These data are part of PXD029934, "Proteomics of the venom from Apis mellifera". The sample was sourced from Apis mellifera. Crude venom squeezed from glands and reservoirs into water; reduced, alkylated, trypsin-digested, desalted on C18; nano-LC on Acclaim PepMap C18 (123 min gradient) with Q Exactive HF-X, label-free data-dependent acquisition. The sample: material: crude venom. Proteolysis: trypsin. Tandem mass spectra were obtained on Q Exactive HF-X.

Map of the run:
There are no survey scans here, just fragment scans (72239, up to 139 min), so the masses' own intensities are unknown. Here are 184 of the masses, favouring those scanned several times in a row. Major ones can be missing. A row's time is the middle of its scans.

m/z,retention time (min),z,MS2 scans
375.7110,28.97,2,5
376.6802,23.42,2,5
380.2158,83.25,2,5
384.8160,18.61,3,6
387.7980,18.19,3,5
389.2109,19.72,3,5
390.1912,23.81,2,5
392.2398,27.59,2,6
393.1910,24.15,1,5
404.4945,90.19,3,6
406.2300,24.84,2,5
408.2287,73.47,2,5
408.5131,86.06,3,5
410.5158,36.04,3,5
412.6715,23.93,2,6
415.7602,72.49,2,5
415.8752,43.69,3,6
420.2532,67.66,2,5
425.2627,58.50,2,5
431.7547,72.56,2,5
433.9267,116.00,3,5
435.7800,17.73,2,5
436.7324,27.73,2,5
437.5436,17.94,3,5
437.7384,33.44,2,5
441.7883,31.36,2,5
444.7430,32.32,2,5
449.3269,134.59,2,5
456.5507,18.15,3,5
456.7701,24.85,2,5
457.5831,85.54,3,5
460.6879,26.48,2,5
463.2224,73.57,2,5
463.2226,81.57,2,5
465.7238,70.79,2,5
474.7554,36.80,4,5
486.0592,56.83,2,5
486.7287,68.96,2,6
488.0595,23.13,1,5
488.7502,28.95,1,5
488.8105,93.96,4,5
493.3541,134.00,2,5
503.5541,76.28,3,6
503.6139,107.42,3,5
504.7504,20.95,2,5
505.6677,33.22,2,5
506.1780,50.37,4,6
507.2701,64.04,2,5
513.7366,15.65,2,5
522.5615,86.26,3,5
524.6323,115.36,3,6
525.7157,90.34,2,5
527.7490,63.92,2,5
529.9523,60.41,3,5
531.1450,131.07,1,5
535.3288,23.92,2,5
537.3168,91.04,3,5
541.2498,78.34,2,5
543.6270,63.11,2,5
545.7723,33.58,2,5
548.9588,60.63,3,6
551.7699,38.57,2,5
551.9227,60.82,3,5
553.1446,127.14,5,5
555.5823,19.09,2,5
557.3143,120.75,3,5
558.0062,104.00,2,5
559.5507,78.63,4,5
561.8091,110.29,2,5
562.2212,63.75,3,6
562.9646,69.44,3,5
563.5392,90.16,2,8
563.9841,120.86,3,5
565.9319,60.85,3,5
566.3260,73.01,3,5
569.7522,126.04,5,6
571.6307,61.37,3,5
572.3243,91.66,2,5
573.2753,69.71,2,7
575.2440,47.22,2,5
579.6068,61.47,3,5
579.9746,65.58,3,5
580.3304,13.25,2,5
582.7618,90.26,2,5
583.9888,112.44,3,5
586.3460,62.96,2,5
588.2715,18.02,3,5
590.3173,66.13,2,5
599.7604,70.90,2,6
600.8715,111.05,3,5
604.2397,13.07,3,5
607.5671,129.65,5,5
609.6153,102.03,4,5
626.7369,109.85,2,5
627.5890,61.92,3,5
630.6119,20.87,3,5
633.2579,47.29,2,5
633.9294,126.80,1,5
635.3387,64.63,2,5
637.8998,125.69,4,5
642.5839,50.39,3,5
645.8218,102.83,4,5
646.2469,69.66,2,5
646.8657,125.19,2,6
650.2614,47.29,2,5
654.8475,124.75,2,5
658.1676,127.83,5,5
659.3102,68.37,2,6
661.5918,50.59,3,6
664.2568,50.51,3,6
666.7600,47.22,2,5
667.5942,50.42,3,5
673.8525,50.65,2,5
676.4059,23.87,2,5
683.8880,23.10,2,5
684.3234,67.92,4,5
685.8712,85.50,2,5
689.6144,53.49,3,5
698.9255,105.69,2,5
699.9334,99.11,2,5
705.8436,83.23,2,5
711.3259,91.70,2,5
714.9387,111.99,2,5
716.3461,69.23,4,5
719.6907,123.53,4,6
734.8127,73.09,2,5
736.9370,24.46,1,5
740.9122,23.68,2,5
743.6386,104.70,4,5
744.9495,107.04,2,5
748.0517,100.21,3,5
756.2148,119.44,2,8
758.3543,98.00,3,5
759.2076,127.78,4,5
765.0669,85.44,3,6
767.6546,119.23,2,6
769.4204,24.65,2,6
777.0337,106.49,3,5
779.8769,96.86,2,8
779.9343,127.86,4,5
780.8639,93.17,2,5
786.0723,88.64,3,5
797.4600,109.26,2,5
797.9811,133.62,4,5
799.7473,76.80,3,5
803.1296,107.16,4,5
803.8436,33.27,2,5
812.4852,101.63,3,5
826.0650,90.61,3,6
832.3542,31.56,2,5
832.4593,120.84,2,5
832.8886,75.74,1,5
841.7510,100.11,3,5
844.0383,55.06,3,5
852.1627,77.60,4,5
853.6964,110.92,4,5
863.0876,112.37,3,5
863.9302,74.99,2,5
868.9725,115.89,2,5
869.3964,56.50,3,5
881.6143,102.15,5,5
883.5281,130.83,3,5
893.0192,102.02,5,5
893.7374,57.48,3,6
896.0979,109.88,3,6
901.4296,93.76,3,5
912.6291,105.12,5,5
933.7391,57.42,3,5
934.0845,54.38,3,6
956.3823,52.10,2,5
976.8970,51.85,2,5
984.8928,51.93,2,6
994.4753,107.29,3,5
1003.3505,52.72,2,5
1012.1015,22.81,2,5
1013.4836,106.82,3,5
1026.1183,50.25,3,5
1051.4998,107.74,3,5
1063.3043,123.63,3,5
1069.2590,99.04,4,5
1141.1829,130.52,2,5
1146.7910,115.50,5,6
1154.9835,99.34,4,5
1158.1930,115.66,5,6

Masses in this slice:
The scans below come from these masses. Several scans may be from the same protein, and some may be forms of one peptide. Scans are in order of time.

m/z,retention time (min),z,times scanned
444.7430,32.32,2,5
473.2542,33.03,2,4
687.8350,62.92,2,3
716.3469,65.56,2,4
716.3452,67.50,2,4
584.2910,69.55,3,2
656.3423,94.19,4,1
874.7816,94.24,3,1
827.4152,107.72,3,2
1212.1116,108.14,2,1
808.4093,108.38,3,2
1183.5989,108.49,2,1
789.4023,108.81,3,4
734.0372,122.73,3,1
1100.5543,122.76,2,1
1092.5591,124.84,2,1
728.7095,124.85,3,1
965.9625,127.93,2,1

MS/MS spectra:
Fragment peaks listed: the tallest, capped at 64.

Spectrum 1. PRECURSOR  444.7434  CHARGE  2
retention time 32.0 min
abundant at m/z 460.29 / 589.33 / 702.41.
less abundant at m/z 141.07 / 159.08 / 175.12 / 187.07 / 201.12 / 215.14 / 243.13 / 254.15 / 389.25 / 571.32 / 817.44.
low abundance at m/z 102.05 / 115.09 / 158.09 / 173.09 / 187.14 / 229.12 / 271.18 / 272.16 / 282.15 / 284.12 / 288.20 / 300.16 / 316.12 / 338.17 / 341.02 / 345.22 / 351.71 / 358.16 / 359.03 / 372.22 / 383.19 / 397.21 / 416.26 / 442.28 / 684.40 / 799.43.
Peak annotations:
102.05,immonium E
158.09,y1-NH3
159.08,a2
173.09,int. AT
175.12,y1
187.07,b2
187.14,int. TL-CO
201.12,int. DL-CO
215.14,int. TL
229.12,int. DL
243.13,int. LE
271.18,y2-NH3
272.16,a3
282.15,b3-H2O
288.20,y2
300.16,b3
351.71,y6^2
358.16,int. DLE
372.22,y3-NH3
389.25,y3
442.28,y4-H2O
460.29,y4
571.32,y5-H2O
589.33,y5
684.40,y6-H2O
702.41,y6
799.43,y7-H2O
817.44,y7
Hits:
1. ADLEATLR (confidence 0.99)
Protein: Hyaluronidase (Q08169)

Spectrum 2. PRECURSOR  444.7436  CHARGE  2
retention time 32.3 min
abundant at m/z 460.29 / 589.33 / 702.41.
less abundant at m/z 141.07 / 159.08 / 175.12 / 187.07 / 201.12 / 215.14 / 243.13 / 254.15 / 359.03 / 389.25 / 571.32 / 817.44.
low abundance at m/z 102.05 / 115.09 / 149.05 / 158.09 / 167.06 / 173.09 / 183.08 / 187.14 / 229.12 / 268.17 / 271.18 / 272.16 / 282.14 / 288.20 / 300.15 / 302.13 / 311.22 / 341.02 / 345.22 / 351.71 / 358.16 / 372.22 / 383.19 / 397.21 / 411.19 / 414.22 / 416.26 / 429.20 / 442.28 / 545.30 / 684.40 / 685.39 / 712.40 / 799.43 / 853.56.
The same precursor as scan 1 and at about the same time. Recurring here: that scan's y1, y2, y3, y4, y5, y6, y6^2 and y7.
Peak annotations:
102.05,immonium E
158.09,y1-NH3
159.08,a2
173.09,int. AT
175.12,y1
187.07,b2
187.14,int. TL-CO
201.12,int. DL-CO
215.14,int. TL
229.12,int. DL
243.13,int. LE
271.18,y2-NH3
272.16,a3
282.14,b3-H2O
288.20,y2
300.15,b3
302.13,int. EAT
351.71,y6^2
358.16,int. DLE
372.22,y3-NH3
389.25,y3
411.19,b4-H2O
429.20,b4
442.28,y4-H2O
460.29,y4
571.32,y5-H2O
589.33,y5
684.40,y6-H2O
685.39,y6-NH3
702.41,y6
799.43,y7-H2O
817.44,y7
Hits:
1. ADLEATLR (confidence 0.99)
Protein: Hyaluronidase (Q08169)

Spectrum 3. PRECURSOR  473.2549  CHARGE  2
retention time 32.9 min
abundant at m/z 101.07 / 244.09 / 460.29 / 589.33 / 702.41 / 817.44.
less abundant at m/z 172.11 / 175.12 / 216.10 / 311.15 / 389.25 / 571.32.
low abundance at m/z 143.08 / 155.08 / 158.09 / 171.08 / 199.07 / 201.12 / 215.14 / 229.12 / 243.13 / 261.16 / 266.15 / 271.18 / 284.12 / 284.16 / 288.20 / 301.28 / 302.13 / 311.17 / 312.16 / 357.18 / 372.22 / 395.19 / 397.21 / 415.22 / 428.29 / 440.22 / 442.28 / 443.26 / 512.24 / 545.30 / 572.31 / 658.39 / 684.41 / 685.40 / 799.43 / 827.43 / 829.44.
Relative to scan 2, this peptide measures about 57.02 Da heavier. Shared peaks include that scan's y1, y2, y3, y4, y5, y6 and y7. Shifted by that mass: that scan's b2 to 244.09, b3 to 357.18.
Peak annotations:
158.09,y1-NH3
175.12,y1
201.12,int. DL-CO
215.14,int. TL
216.10,a2
229.12,int. DL
243.13,int. LE
244.09,b2
271.18,y2-NH3
284.12,int. EAT-H2O
288.20,y2
302.13,int. EAT
357.18,b3
372.22,y3-NH3
389.25,y3
415.22,int. LEAT
442.28,y4-H2O
443.26,y4-NH3
460.29,y4
571.32,y5-H2O
572.31,y5-NH3
589.33,y5
684.41,y6-H2O
702.41,y6
799.43,y7-H2O
817.44,y7
Hits:
1. [Carbamidomethyl]-ADLEATLR (confidence 0.85)
2. anything else (confidence 0.15)
Protein: Hyaluronidase (Q08169)

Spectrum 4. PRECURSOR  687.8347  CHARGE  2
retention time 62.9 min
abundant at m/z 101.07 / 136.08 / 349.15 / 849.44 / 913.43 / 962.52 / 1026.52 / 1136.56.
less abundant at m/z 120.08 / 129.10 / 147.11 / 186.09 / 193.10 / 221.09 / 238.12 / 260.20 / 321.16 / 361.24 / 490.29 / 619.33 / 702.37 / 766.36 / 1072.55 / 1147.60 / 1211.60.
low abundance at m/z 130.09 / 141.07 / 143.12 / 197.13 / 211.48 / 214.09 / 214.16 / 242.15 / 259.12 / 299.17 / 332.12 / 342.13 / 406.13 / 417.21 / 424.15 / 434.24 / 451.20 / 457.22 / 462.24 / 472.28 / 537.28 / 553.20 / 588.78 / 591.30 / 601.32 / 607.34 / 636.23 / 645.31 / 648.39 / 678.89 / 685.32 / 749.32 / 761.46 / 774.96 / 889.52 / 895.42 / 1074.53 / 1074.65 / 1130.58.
Peak annotations:
101.07,immonium Q
120.08,immonium F
129.10,y1-H2O
130.09,y1-NH3
136.08,immonium Y
147.11,y1
186.09,int. GQ
193.10,a2
214.16,int. QL-CO
221.09,b2
242.15,int. QL
260.20,y2
299.17,int. GQL
321.16,a3
332.12,b3-NH3
349.15,b3
361.24,y3
406.13,int. M[Oxidation]EE
424.15,int. FM[Oxidation]E
434.24,a4
457.22,y7^2
462.24,b4
472.28,y4-H2O
490.29,y4
553.20,int. FM[Oxidation]EE
591.30,b5-H2O
601.32,y5-H2O
619.33,y5
702.37,y6-CH4SO
766.36,y6
849.44,y7-CH4SO
895.42,y7-H2O
913.43,y7
962.52,y8-CH4SO
1026.52,y8
1136.56,y9-H2O
1147.60,y10-CH4SO
1211.60,y10
Hits:
1. YGQLFM[Oxidation]EETLK (confidence 0.99)
Protein: Hyaluronidase (Q08169)

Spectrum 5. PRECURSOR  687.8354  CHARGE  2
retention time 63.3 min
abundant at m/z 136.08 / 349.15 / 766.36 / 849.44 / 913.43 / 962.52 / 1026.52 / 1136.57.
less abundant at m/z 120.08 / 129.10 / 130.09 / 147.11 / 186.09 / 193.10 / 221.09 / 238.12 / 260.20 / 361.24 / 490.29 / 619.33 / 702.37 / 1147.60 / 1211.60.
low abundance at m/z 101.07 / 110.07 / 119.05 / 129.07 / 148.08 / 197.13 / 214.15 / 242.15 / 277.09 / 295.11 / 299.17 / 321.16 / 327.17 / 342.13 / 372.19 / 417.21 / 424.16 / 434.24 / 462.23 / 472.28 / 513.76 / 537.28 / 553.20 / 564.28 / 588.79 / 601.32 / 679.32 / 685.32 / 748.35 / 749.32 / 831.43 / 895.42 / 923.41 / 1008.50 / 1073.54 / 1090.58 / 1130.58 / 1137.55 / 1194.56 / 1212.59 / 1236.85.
Same precursor as scan 4 and at about the same time. Recurring here: that scan's y2, y3, y4, y5, y6, y7, y8 and y10.
Peak annotations:
120.08,immonium F
129.10,y1-H2O
130.09,y1-NH3
136.08,immonium Y
147.11,y1
186.09,int. GQ
193.10,a2
214.15,int. QL-CO
221.09,b2
242.15,int. QL
260.20,y2
277.09,int. M[Oxidation]E
295.11,int. FM[Oxidation]
299.17,int. GQL
321.16,a3
349.15,b3
361.24,y3
424.16,int. FM[Oxidation]E
434.24,a4
462.23,b4
472.28,y4-H2O
490.29,y4
513.76,y8^2
553.20,int. FM[Oxidation]EE
601.32,y5-H2O
619.33,y5
679.32,p-NH3^2
702.37,y6-CH4SO
748.35,y6-H2O
766.36,y6
849.44,y7-CH4SO
895.42,y7-H2O
913.43,y7
962.52,y8-CH4SO
1026.52,y8
1090.58,y9-CH4SO
1136.57,y9-H2O
1137.55,y9-NH3
1147.60,y10-CH4SO
1194.56,y10-NH3
1211.60,y10
Hits:
1. YGQLFM[Oxidation]EETLK (confidence 0.99)
Protein: Hyaluronidase (Q08169)

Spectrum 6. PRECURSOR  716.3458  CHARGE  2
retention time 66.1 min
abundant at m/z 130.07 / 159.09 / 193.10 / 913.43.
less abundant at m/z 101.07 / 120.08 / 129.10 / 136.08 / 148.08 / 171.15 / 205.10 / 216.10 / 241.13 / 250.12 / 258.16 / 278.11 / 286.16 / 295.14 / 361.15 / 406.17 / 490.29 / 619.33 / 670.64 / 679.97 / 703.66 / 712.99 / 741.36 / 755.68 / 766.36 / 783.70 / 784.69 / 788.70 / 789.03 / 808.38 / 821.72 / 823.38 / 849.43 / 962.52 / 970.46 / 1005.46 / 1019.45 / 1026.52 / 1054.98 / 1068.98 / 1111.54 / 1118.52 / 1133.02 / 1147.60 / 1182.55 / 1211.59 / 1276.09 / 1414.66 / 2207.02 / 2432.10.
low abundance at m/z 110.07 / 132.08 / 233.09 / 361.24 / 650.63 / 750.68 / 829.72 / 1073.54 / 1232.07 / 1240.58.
Relative to scan 5, the neutral mass is about 57.02 Da heavier. Recurring here: that scan's y3, y4, y5, y6, y7, y8 and y10. Moved by the same mass: scan 5's b2 to 278.11, b3 to 406.17.
Peak annotations:
101.07,immonium Q
120.08,immonium F
129.10,y1-H2O
136.08,immonium Y
193.10,a1
250.12,a2
278.11,b2
361.24,y3
406.17,b3
490.29,y4
619.33,y5
766.36,y6
849.43,y7-CH4SO
913.43,y7
962.52,y8-CH4SO
1026.52,y8
1147.60,y10-CH4SO
1211.59,y10
Hits:
1. [Carbamidomethyl]-YGQLFM[Oxidation]EETLK (confidence 0.85)
2. anything else (confidence 0.15)
Protein: Hyaluronidase (Q08169)

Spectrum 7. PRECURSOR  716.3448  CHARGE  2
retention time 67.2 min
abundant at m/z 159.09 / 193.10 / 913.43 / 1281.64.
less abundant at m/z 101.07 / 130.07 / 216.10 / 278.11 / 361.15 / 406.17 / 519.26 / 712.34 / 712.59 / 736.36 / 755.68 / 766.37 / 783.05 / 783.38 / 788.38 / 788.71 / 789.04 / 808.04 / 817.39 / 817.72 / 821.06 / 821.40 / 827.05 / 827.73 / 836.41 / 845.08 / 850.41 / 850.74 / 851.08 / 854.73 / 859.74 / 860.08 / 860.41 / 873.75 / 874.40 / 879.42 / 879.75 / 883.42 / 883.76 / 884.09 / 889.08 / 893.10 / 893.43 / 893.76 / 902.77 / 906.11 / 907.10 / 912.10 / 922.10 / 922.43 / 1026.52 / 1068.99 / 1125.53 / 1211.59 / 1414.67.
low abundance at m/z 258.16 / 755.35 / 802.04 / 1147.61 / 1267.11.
The same precursor as scan 6. Shared peaks include scan 6's b2, b3, y6, y7, y8 and y10.
Peak annotations:
101.07,immonium Q
193.10,a1
278.11,b2
406.17,b3
519.26,b4
766.37,y6
913.43,y7
1026.52,y8
1211.59,y10
Hits:
1. [Carbamidomethyl]-YGQLFM[Oxidation]EETLK (confidence 0.85)
2. anything else (confidence 0.15)
Protein: Hyaluronidase (Q08169)

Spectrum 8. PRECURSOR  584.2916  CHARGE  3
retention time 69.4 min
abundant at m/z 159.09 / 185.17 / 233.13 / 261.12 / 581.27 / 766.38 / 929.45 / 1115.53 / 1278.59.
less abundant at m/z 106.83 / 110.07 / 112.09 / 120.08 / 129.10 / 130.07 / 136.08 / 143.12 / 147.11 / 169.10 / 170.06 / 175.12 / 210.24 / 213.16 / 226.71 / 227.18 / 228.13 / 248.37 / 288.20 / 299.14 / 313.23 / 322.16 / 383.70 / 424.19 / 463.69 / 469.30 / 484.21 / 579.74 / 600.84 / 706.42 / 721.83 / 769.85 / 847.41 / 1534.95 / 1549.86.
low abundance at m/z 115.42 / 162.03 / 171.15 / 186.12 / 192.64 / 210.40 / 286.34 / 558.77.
Peak annotations:
112.09,immonium R-NH3
136.08,immonium Y
159.09,immonium W
175.12,y1
185.17,a2
213.16,b2
233.13,int. PY-CO
261.12,int. PY
383.70,y5^2
424.19,int. PYY
581.27,y4
766.38,y5
769.85,y10^2
929.45,y6
1115.53,y7
1278.59,y8
Hits:
1. VLPYYWYK[Carbamidomethyl]YQDR (confidence 0.75)
2. anything else (confidence 0.25)
Protein: Hyaluronidase (Q08169), if the peptide is right

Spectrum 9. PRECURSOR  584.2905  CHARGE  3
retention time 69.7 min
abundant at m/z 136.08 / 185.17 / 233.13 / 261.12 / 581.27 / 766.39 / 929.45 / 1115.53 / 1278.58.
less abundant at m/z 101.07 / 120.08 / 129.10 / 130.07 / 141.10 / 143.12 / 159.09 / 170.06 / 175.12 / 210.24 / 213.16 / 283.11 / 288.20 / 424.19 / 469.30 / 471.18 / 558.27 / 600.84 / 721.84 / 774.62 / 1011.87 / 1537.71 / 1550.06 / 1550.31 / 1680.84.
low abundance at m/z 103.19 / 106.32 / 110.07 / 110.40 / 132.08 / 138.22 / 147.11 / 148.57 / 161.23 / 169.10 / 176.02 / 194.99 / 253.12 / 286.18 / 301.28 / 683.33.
Peak annotations:
101.07,immonium Q
136.08,immonium Y
159.09,immonium W
175.12,y1
185.17,a2
213.16,b2
233.13,int. PY-CO
261.12,int. PY
424.19,int. PYY
558.27,y7^2
581.27,y4
766.39,y5
929.45,y6
1115.53,y7
1278.58,y8
Hits:
1. VLPYYWYK[Carbamidomethyl]YQDR (confidence 0.75)
2. anything else (confidence 0.25)
Protein: Hyaluronidase (Q08169), if the peptide is right

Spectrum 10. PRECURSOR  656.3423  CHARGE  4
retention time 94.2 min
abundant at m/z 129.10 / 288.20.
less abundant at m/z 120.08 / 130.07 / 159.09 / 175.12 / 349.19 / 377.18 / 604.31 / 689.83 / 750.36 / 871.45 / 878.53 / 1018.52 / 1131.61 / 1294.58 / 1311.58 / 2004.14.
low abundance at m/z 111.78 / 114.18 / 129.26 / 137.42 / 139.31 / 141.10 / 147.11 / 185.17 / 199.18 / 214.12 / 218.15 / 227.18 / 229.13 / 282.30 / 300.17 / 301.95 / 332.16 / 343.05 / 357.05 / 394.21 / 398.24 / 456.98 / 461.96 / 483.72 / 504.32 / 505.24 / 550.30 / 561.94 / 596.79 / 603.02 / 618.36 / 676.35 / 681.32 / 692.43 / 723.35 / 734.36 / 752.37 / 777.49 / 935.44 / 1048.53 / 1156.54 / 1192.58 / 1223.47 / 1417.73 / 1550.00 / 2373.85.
Peak annotations:
120.08,immonium F
129.10,y1-H2O
147.11,y1
159.09,immonium W
218.15,y2
504.32,y4
596.79,y11^2
618.36,y5
681.32,y12-NH3^2
689.83,y12^2
871.45,b9
1018.52,b10
1048.53,y9
1131.61,b11
1192.58,y11
Hits:
1. KITDLGADGFIIWGSSDDINTK[Carbamidomethyl]AK (confidence 0.40)
2. anything else (confidence 0.60)
Protein: Hyaluronidase (Q08169), if the peptide is right

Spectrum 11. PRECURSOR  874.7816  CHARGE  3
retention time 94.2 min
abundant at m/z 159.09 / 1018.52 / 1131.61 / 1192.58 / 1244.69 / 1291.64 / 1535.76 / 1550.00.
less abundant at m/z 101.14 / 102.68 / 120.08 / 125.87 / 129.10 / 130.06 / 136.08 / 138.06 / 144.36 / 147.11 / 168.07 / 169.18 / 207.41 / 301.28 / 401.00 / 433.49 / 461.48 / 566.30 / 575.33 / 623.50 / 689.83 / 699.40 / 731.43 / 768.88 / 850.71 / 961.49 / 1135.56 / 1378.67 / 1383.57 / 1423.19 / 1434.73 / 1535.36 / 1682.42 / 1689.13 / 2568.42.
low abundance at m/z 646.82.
Peak annotations:
120.08,immonium F
129.10,y1-H2O
147.11,y1
159.09,immonium W
566.30,b11^2
689.83,y12^2
699.40,b7
731.43,y6
961.49,y8
1018.52,b10
1131.61,b11
1135.56,y10
1192.58,y11
1244.69,b12
1378.67,y12
Hits:
1. KITDLGADGFIIWGSSDDINTK[Carbamidomethyl]AK (confidence 0.35)
2. anything else (confidence 0.65)
Protein: Hyaluronidase (Q08169), if the peptide is right

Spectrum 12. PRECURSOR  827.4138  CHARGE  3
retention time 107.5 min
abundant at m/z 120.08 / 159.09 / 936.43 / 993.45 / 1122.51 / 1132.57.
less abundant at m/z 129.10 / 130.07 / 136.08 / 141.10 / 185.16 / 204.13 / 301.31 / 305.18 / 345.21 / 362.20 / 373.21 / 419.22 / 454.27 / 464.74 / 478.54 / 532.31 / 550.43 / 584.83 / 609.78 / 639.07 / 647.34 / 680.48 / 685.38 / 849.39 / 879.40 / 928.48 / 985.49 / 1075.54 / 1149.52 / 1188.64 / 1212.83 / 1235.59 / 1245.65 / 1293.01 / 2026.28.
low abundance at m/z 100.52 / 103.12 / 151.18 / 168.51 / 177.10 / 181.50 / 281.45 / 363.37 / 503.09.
Peak annotations: -
Hits: no peptide assigned

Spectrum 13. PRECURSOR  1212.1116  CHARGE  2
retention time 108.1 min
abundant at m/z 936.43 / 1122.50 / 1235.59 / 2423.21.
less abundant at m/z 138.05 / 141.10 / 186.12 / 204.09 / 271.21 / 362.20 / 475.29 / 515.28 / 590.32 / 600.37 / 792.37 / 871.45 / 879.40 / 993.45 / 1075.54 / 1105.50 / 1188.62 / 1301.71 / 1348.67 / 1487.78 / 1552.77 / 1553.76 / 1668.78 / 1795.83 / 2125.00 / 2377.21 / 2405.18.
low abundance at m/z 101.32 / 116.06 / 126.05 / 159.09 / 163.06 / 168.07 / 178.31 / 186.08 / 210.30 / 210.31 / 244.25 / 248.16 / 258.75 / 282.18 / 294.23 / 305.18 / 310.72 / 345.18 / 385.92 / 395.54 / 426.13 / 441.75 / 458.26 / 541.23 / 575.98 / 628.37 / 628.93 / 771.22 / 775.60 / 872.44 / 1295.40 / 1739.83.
Peak annotations:
159.09,immonium W
186.12,b1
248.16,y2
271.21,a2
282.18,b2-NH3
345.18,y3-NH3
362.20,y3
458.26,y4-NH3
475.29,y4
515.28,b4
590.32,y5
600.37,a5
628.37,b5
792.37,y7
871.45,b8
879.40,y8
936.43,y9
1075.54,b10
1122.50,y10
1188.62,b11
1235.59,y11
1301.71,b12
1348.67,y12
1487.78,b13
1552.77,y14
1795.83,y17
2125.00,y20
2423.21,p
Hits:
1. [Carbamidomethyl]-KITDLGADGFIIWGSSDDINTK (confidence 0.45)
2. K[Carbamidomethyl]ITDLGADGFIIWGSSDDINTK (confidence 0.45)
Protein: Hyaluronidase (Q08169)

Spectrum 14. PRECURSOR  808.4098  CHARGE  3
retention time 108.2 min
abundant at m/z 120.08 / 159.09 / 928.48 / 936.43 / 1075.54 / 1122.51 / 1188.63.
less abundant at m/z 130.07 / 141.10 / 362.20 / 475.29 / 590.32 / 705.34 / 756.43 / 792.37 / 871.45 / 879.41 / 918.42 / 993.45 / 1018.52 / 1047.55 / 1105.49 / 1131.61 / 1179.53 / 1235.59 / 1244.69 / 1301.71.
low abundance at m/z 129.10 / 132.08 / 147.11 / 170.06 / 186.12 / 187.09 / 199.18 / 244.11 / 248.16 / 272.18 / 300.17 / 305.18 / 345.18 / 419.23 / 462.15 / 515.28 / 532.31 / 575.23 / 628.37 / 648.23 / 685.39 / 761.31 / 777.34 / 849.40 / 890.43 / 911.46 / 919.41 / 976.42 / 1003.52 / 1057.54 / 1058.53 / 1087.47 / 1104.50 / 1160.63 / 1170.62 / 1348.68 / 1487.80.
Peak annotations:
120.08,immonium F
129.10,y1-H2O
141.10,b2-H2O^2
147.11,y1
159.09,immonium W
244.11,int. WG
248.16,y2
272.18,int. IW-CO
300.17,int. IW
345.18,y3-NH3
362.20,y3
475.29,y4
515.28,b4
590.32,y5
628.37,b5
685.39,b6
705.34,y6
756.43,b7
792.37,y7
871.45,b8
879.41,y8
911.46,b9-NH3
918.42,y9-H2O
919.41,y9-NH3
928.48,b9
936.43,y9
1047.55,a10
1057.54,b10-H2O
1075.54,b10
1104.50,y10-H2O
1105.49,y10-NH3
1122.51,y10
1160.63,a11
1170.62,b11-H2O
1188.63,b11
1235.59,y11
1301.71,b12
1348.68,y12
1487.80,b13
Hits:
1. K[Carbamidomethyl]ITDLGADGFIIWGSSDDINTK (confidence 0.55)
2. [Carbamidomethyl]-KITDLGADGFIIWGSSDDINTK (confidence 0.25)
3. KITD[Carbamidomethyl]LGADGFIIWGSSDDINTK (confidence 0.10)
Protein: Hyaluronidase (Q08169)

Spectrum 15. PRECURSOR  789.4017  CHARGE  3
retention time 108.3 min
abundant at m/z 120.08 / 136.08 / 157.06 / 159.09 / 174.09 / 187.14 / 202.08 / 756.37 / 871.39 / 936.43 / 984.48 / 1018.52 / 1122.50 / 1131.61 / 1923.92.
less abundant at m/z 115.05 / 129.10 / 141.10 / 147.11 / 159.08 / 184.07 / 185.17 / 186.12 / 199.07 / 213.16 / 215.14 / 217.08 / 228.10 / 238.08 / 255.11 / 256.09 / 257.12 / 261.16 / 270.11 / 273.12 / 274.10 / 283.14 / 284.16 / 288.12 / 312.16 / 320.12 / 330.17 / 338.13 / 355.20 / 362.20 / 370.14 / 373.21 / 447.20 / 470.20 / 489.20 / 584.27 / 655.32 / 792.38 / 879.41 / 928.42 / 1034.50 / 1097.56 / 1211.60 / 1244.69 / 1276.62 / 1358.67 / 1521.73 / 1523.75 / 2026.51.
Peak annotations:
120.08,immonium F
129.10,y1-H2O
147.11,y1
159.09,immonium W
312.16,int. ITD-H2O
320.12,int. DGF
330.17,int. ITD
362.20,y3
792.38,y7
879.41,y8
936.43,y9
1018.52,b10
1122.50,y10
1131.61,b11
1244.69,b12
Hits:
1. KITDLGADGFIIWGSSDDINTK (confidence 0.90)
Protein: Hyaluronidase (Q08169)

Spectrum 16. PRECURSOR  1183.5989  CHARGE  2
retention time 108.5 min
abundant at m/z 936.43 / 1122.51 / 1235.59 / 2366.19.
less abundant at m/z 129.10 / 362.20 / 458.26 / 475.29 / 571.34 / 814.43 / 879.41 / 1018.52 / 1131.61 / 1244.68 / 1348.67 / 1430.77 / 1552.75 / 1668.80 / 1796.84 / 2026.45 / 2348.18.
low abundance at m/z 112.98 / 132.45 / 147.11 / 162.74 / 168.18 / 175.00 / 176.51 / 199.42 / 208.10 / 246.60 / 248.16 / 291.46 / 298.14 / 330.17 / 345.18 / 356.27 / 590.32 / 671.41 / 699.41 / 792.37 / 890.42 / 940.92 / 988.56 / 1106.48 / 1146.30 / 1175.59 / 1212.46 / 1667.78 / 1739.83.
The same neutral mass as scan 15, at another charge and at about the same time. The peaks in common include that scan's b11, b12, y1, y3, y7, y8, y9 and y10.
Peak annotations:
129.10,y1-H2O
147.11,y1
248.16,y2
330.17,int. ITD
345.18,y3-NH3
362.20,y3
458.26,b4
475.29,y4
571.34,b5
590.32,y5
671.41,a7
699.41,b7
792.37,y7
814.43,b8
879.41,y8
936.43,y9
1018.52,b10
1122.51,y10
1131.61,b11
1235.59,y11
1244.68,b12
1348.67,y12
1430.77,b13
1552.75,y14
1667.78,y15
1668.80,y15+i
2366.19,p
Hits:
1. KITDLGADGFIIWGSSDDINTK (confidence 0.99)
Protein: Hyaluronidase (Q08169)

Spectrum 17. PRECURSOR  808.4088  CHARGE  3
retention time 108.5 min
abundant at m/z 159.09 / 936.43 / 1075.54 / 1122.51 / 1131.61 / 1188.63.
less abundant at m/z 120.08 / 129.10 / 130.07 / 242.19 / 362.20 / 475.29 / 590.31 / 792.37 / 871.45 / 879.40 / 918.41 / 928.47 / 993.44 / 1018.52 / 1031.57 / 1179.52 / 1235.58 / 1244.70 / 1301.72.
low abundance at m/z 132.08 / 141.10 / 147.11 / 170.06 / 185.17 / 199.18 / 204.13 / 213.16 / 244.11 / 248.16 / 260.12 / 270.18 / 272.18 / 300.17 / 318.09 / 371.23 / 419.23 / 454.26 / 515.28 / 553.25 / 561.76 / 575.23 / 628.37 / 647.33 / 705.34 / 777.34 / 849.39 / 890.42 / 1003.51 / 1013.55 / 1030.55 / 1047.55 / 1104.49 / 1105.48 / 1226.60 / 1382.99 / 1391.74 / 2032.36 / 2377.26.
Relative to scan 15, this peptide measures about 57.02 Da heavier. Shared peaks include that scan's y1, y3, y7, y8, y9 and y10. Moved by the same mass: that scan's b10 to 1075.54, b11 to 1188.63, b12 to 1301.72.
Peak annotations:
120.08,immonium F
129.10,y1-H2O
147.11,y1
159.09,immonium W
242.19,b2
244.11,int. WG
248.16,y2
272.18,int. IW-CO
300.17,int. IW
318.09,int. SDD
362.20,y3
475.29,y4
515.28,b4
553.25,y10-NH3^2
561.76,y10^2
590.31,y5
628.37,b5
705.34,y6
792.37,y7
871.45,b8
879.40,y8
918.41,y9-H2O
928.47,b9
936.43,y9
1047.55,a10
1075.54,b10
1104.49,y10-H2O
1105.48,y10-NH3
1122.51,y10
1188.63,b11
1235.58,y11
1301.72,b12
Hits:
1. KITD[Carbamidomethyl]LGADGFIIWGSSDDINTK (confidence 0.70)
2. anything else (confidence 0.30)
Protein: Hyaluronidase (Q08169), if the peptide is right

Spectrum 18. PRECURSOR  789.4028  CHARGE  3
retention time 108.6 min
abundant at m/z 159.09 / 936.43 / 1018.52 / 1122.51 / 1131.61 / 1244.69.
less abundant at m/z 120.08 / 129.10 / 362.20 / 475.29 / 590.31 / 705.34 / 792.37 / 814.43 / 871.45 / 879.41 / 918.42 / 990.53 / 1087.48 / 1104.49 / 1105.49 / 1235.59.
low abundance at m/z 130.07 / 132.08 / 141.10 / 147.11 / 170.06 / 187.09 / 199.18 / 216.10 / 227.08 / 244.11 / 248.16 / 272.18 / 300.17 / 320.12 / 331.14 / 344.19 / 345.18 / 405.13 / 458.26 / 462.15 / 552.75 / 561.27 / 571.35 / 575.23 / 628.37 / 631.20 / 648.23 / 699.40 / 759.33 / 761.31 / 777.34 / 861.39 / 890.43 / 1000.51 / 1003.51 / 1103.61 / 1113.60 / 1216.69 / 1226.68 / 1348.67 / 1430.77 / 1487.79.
Same precursor as scan 15 and at about the same time. Recurring here: that scan's b11, b12, y1, y3, y7, y8, y9 and y10.
Peak annotations:
120.08,immonium F
129.10,y1-H2O
147.11,y1
159.09,immonium W
216.10,int. NT
244.11,int. WG
248.16,y2
272.18,int. IW-CO
300.17,int. IW
320.12,int. DGF
331.14,int. WGS
344.19,y3-H2O
345.18,y3-NH3
362.20,y3
405.13,int. SSDD
458.26,b4
475.29,y4
552.75,y10-H2O^2
571.35,b5
590.31,y5
628.37,b6
699.40,b7
705.34,y6
792.37,y7
814.43,b8
861.39,y8-H2O
871.45,b9
879.41,y8
918.42,y9-H2O
936.43,y9
990.53,a10
1000.51,b10-H2O
1018.52,b10
1103.61,a11
1104.49,y10-H2O
1105.49,y10-NH3
1113.60,b11-H2O
1122.51,y10
1131.61,b11
1216.69,a12
1226.68,b12-H2O
1235.59,y11
1244.69,b12
1348.67,y12
1430.77,b13
1487.79,b14
Hits:
1. KITDLGADGFIIWGSSDDINTK (confidence 0.99)
Protein: Hyaluronidase (Q08169)

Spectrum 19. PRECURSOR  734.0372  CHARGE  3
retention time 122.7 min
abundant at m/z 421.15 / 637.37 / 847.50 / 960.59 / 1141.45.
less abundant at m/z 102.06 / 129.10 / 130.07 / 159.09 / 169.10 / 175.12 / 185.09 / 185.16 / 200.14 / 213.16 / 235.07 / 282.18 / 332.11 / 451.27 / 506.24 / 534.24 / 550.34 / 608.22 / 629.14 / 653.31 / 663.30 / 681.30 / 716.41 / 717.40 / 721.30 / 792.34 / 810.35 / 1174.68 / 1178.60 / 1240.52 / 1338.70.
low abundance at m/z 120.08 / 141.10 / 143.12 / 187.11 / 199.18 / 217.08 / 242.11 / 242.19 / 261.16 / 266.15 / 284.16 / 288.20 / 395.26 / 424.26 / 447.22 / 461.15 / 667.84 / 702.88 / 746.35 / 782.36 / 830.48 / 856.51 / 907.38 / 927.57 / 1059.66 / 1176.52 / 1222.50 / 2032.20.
Peak annotations:
102.06,immonium E
120.08,immonium F
159.09,immonium W
169.10,int. SV-H2O
175.12,y1
185.09,int. PS
185.16,int. VL-CO
187.11,int. SV
213.16,int. VL
217.08,int. ES
235.07,b2
266.15,int. PSV-H2O
284.16,int. PSV
288.20,y2
332.11,int. SED
421.15,b3
424.26,y7^2
447.22,int. PSVY
451.27,y3
461.15,int. ESED
506.24,a4
534.24,b4
550.34,y4
637.37,y5
653.31,a5
663.30,b5-H2O
681.30,b5
716.41,y6-H2O
717.40,y6-NH3
746.35,b6-CH4SO
782.36,a6
792.34,b6-H2O
810.35,b6
830.48,y7-NH3
847.50,y7
960.59,y8
1059.66,y9
1141.45,b9
1174.68,y10
1176.52,b10-CH4SO
1222.50,b10-H2O
1240.52,b10
Hits:
1. M[Oxidation]SWLFESEDVLLPSVYLR (confidence 0.99)
Protein: Hyaluronidase (Q08169)

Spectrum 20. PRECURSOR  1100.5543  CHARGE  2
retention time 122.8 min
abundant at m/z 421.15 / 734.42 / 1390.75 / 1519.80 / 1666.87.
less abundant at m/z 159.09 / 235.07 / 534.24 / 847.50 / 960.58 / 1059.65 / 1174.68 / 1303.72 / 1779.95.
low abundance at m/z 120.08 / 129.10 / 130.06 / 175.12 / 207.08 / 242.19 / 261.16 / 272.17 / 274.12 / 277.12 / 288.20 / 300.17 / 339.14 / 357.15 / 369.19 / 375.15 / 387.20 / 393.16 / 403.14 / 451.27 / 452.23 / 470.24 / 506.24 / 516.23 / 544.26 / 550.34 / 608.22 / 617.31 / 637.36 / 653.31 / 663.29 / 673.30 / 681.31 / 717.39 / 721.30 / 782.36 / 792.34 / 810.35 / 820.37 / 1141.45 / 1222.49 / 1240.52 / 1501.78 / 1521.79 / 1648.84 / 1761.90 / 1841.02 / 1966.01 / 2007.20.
The same neutral mass as scan 19, in a different charge state and at about the same time. The peaks in common include scan 19's y2, y3, y4, y5, y7, y8, y9 and y10.
Peak annotations:
120.08,immonium F
159.09,immonium W
175.12,y1
207.08,a2
235.07,b2
261.16,int. LF
272.17,int. WL-CO
274.12,int. SW
277.12,int. FE
288.20,y2
300.17,int. WL
357.15,b3-CH4SO
369.19,int. SWL-H2O
387.20,int. SWL
393.16,a3
403.14,b3-H2O
421.15,b3
451.27,y3
470.24,b4-CH4SO
506.24,a4
516.23,b4-H2O
534.24,b4
550.34,y4
617.31,b5-CH4SO
637.36,y5
653.31,a5
663.29,b5-H2O
681.31,b5
717.39,y6-NH3
734.42,y6
782.36,a6
792.34,b6-H2O
810.35,b6
847.50,y7
960.58,y8
1059.65,y9
1141.45,b9
1174.68,y10
1240.52,b10
1303.72,y11
1390.75,y12
1501.78,y13-H2O
1519.80,y13
1648.84,y14-H2O
1666.87,y14
1779.95,y15
Hits:
1. M[Oxidation]SWLFESEDVLLPSVYLR (confidence 0.99)
Protein: Hyaluronidase (Q08169)

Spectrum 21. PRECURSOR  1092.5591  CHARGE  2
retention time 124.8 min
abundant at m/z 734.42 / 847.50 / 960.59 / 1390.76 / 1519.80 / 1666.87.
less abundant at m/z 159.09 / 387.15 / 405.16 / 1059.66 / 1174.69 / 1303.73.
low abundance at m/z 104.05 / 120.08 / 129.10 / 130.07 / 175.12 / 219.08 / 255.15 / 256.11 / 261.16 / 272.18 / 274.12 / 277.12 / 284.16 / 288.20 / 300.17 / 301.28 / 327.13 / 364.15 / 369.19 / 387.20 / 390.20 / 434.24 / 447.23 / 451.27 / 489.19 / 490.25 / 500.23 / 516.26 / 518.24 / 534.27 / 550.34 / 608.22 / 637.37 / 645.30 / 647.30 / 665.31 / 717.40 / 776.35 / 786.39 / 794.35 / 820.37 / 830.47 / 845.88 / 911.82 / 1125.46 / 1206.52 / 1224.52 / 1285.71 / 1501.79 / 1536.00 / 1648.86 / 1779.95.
Relative to scan 19, this peptide measures about 15.99 Da lighter. Shared peaks include scan 19's y2, y3, y4, y5, y7, y8, y9 and y10. Moved by the same mass: scan 19's b3 to 405.16, b4 to 518.24, b5 to 665.31, b6 to 794.35, b9 to 1125.46.
Peak annotations:
104.05,immonium M
120.08,immonium F
159.09,immonium W
175.12,y1
219.08,b2
256.11,int. SW-H2O
261.16,int. LF
272.18,int. WL-CO
274.12,int. SW
277.12,int. FE
284.16,int. PSV
288.20,y2
300.17,int. WL
364.15,int. FES
369.19,int. SWL-H2O
387.15,b3-H2O
387.20,int. SWL
390.20,int. LFE
405.16,b3
434.24,y3-NH3
451.27,y3
490.25,a4
500.23,b4-H2O
518.24,b4
534.27,int. SWLF
550.34,y4
637.37,y5
647.30,b5-H2O
665.31,b5
717.40,y6-NH3
734.42,y6
776.35,b6-H2O
794.35,b6
830.47,y7-NH3
847.50,y7
960.59,y8
1059.66,y9
1125.46,b9
1174.69,y10
1206.52,b10-H2O
1224.52,b10
1285.71,y11-H2O
1303.73,y11
1390.76,y12
1501.79,y13-H2O
1519.80,y13
1648.86,y14-H2O
1666.87,y14
1779.95,y15
Hits:
1. MSWLFESEDVLLPSVYLR (confidence 0.99)
Protein: Hyaluronidase (Q08169)

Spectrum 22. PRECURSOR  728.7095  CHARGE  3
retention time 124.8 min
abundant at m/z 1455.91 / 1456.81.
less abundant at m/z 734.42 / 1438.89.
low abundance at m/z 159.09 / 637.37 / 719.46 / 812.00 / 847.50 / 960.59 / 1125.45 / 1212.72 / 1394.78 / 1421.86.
Same neutral mass as scan 21, at another charge and at about the same time. Shared peaks include that scan's b9, y5, y6, y7 and y8.
Peak annotations:
159.09,immonium W
637.37,y5
734.42,y6
847.50,y7
960.59,y8
1125.45,b9
Hits:
1. MSWLFESEDVLLPSVYLR (confidence 0.90)
Protein: Hyaluronidase (Q08169)

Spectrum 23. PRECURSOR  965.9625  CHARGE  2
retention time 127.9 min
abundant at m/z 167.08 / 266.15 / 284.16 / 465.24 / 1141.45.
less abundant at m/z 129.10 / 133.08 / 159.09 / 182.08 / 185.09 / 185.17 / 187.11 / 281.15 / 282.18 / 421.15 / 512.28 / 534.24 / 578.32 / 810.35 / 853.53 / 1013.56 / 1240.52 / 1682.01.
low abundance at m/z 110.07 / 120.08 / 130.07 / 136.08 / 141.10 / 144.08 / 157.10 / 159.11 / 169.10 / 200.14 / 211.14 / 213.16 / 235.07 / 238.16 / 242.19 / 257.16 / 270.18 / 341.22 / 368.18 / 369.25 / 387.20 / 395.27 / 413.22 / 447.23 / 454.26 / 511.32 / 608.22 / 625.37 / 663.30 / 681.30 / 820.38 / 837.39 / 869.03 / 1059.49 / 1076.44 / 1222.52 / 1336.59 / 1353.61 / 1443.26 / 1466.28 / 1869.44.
Against scan 19, the neutral mass is about 269.18 Da lighter. Shared peaks include scan 19's b2, b3, b4, b5, b6, b9 and b10. Shifted by that mass: scan 19's y3 to 182.08 (y1 here), y4 to 281.15 (y2 here), y5 to 368.18 (y3 here), y7 to 578.32 (y5 here).
Peak annotations:
120.08,immonium F
136.08,immonium Y
157.10,int. PS-CO
159.09,immonium W
159.11,int. SV-CO
167.08,int. PS-H2O
169.10,int. SV-H2O
182.08,y1
185.09,int. PS
185.17,int. VL-CO
187.11,int. SV
211.14,int. LP
213.16,int. VL
235.07,b2
266.15,int. PSV-H2O
281.15,y2
284.16,int. PSV
368.18,y3
387.20,int. SWL
421.15,b3
447.23,y4-H2O
465.24,y4
534.24,b4
578.32,y5
663.30,b5-H2O
681.30,b5
810.35,b6
1141.45,b9
1222.52,b10-H2O
1240.52,b10
1353.61,b11
Hits:
1. M[Oxidation]SWLFESEDVLLPSVY (confidence 0.70)
2. MSW[Oxidation]LFESEDVLLPSVY (confidence 0.25)
Protein: Hyaluronidase (Q08169)

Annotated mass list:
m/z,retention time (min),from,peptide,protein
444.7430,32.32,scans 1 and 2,ADLEATLR,Hyaluronidase (Q08169)
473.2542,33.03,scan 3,[Carbamidomethyl]-ADLEATLR,Hyaluronidase (Q08169)
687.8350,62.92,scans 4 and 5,YGQLFM[Oxidation]EETLK,Hyaluronidase (Q08169)
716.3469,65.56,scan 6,[Carbamidomethyl]-YGQLFM[Oxidation]EETLK,Hyaluronidase (Q08169)
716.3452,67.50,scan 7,[Carbamidomethyl]-YGQLFM[Oxidation]EETLK,Hyaluronidase (Q08169)
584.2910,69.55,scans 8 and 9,VLPYYWYK[Carbamidomethyl]YQDR (uncertain),"Hyaluronidase (Q08169), if the peptide is right"
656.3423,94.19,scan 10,KITDLGADGFIIWGSSDDINTK[Carbamidomethyl]AK (only a guess),"Hyaluronidase (Q08169), if the peptide is right"
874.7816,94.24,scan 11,KITDLGADGFIIWGSSDDINTK[Carbamidomethyl]AK (only a guess),"Hyaluronidase (Q08169), if the peptide is right"
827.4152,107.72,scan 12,unlabelled,-
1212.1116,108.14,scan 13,[Carbamidomethyl]-KITDLGADGFIIWGSSDDINTK (site uncertain),Hyaluronidase (Q08169)
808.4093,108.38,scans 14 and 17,KITD[Carbamidomethyl]LGADGFIIWGSSDDINTK (uncertain),"Hyaluronidase (Q08169), if the peptide is right"
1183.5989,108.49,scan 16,KITDLGADGFIIWGSSDDINTK,Hyaluronidase (Q08169)
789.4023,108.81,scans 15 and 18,KITDLGADGFIIWGSSDDINTK,Hyaluronidase (Q08169)
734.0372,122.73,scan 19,M[Oxidation]SWLFESEDVLLPSVYLR,Hyaluronidase (Q08169)
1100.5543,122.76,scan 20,M[Oxidation]SWLFESEDVLLPSVYLR,Hyaluronidase (Q08169)
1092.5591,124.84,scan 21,MSWLFESEDVLLPSVYLR,Hyaluronidase (Q08169)
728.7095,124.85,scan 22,MSWLFESEDVLLPSVYLR,Hyaluronidase (Q08169)
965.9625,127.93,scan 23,M[Oxidation]SWLFESEDVLLPSVY (site uncertain),Hyaluronidase (Q08169)

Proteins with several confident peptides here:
- Scans 1, 2, 3, 4, 5, 6, 7, 13, 14, 15, 16, 18, 19, 20, 21, 22 and 23: 5 peptides of Hyaluronidase (Q08169). These scans cover residues 192-202, 244-261 and 313-342 of its 382 residues. Scans 8, 9, 10, 11 and 17 may belong here too.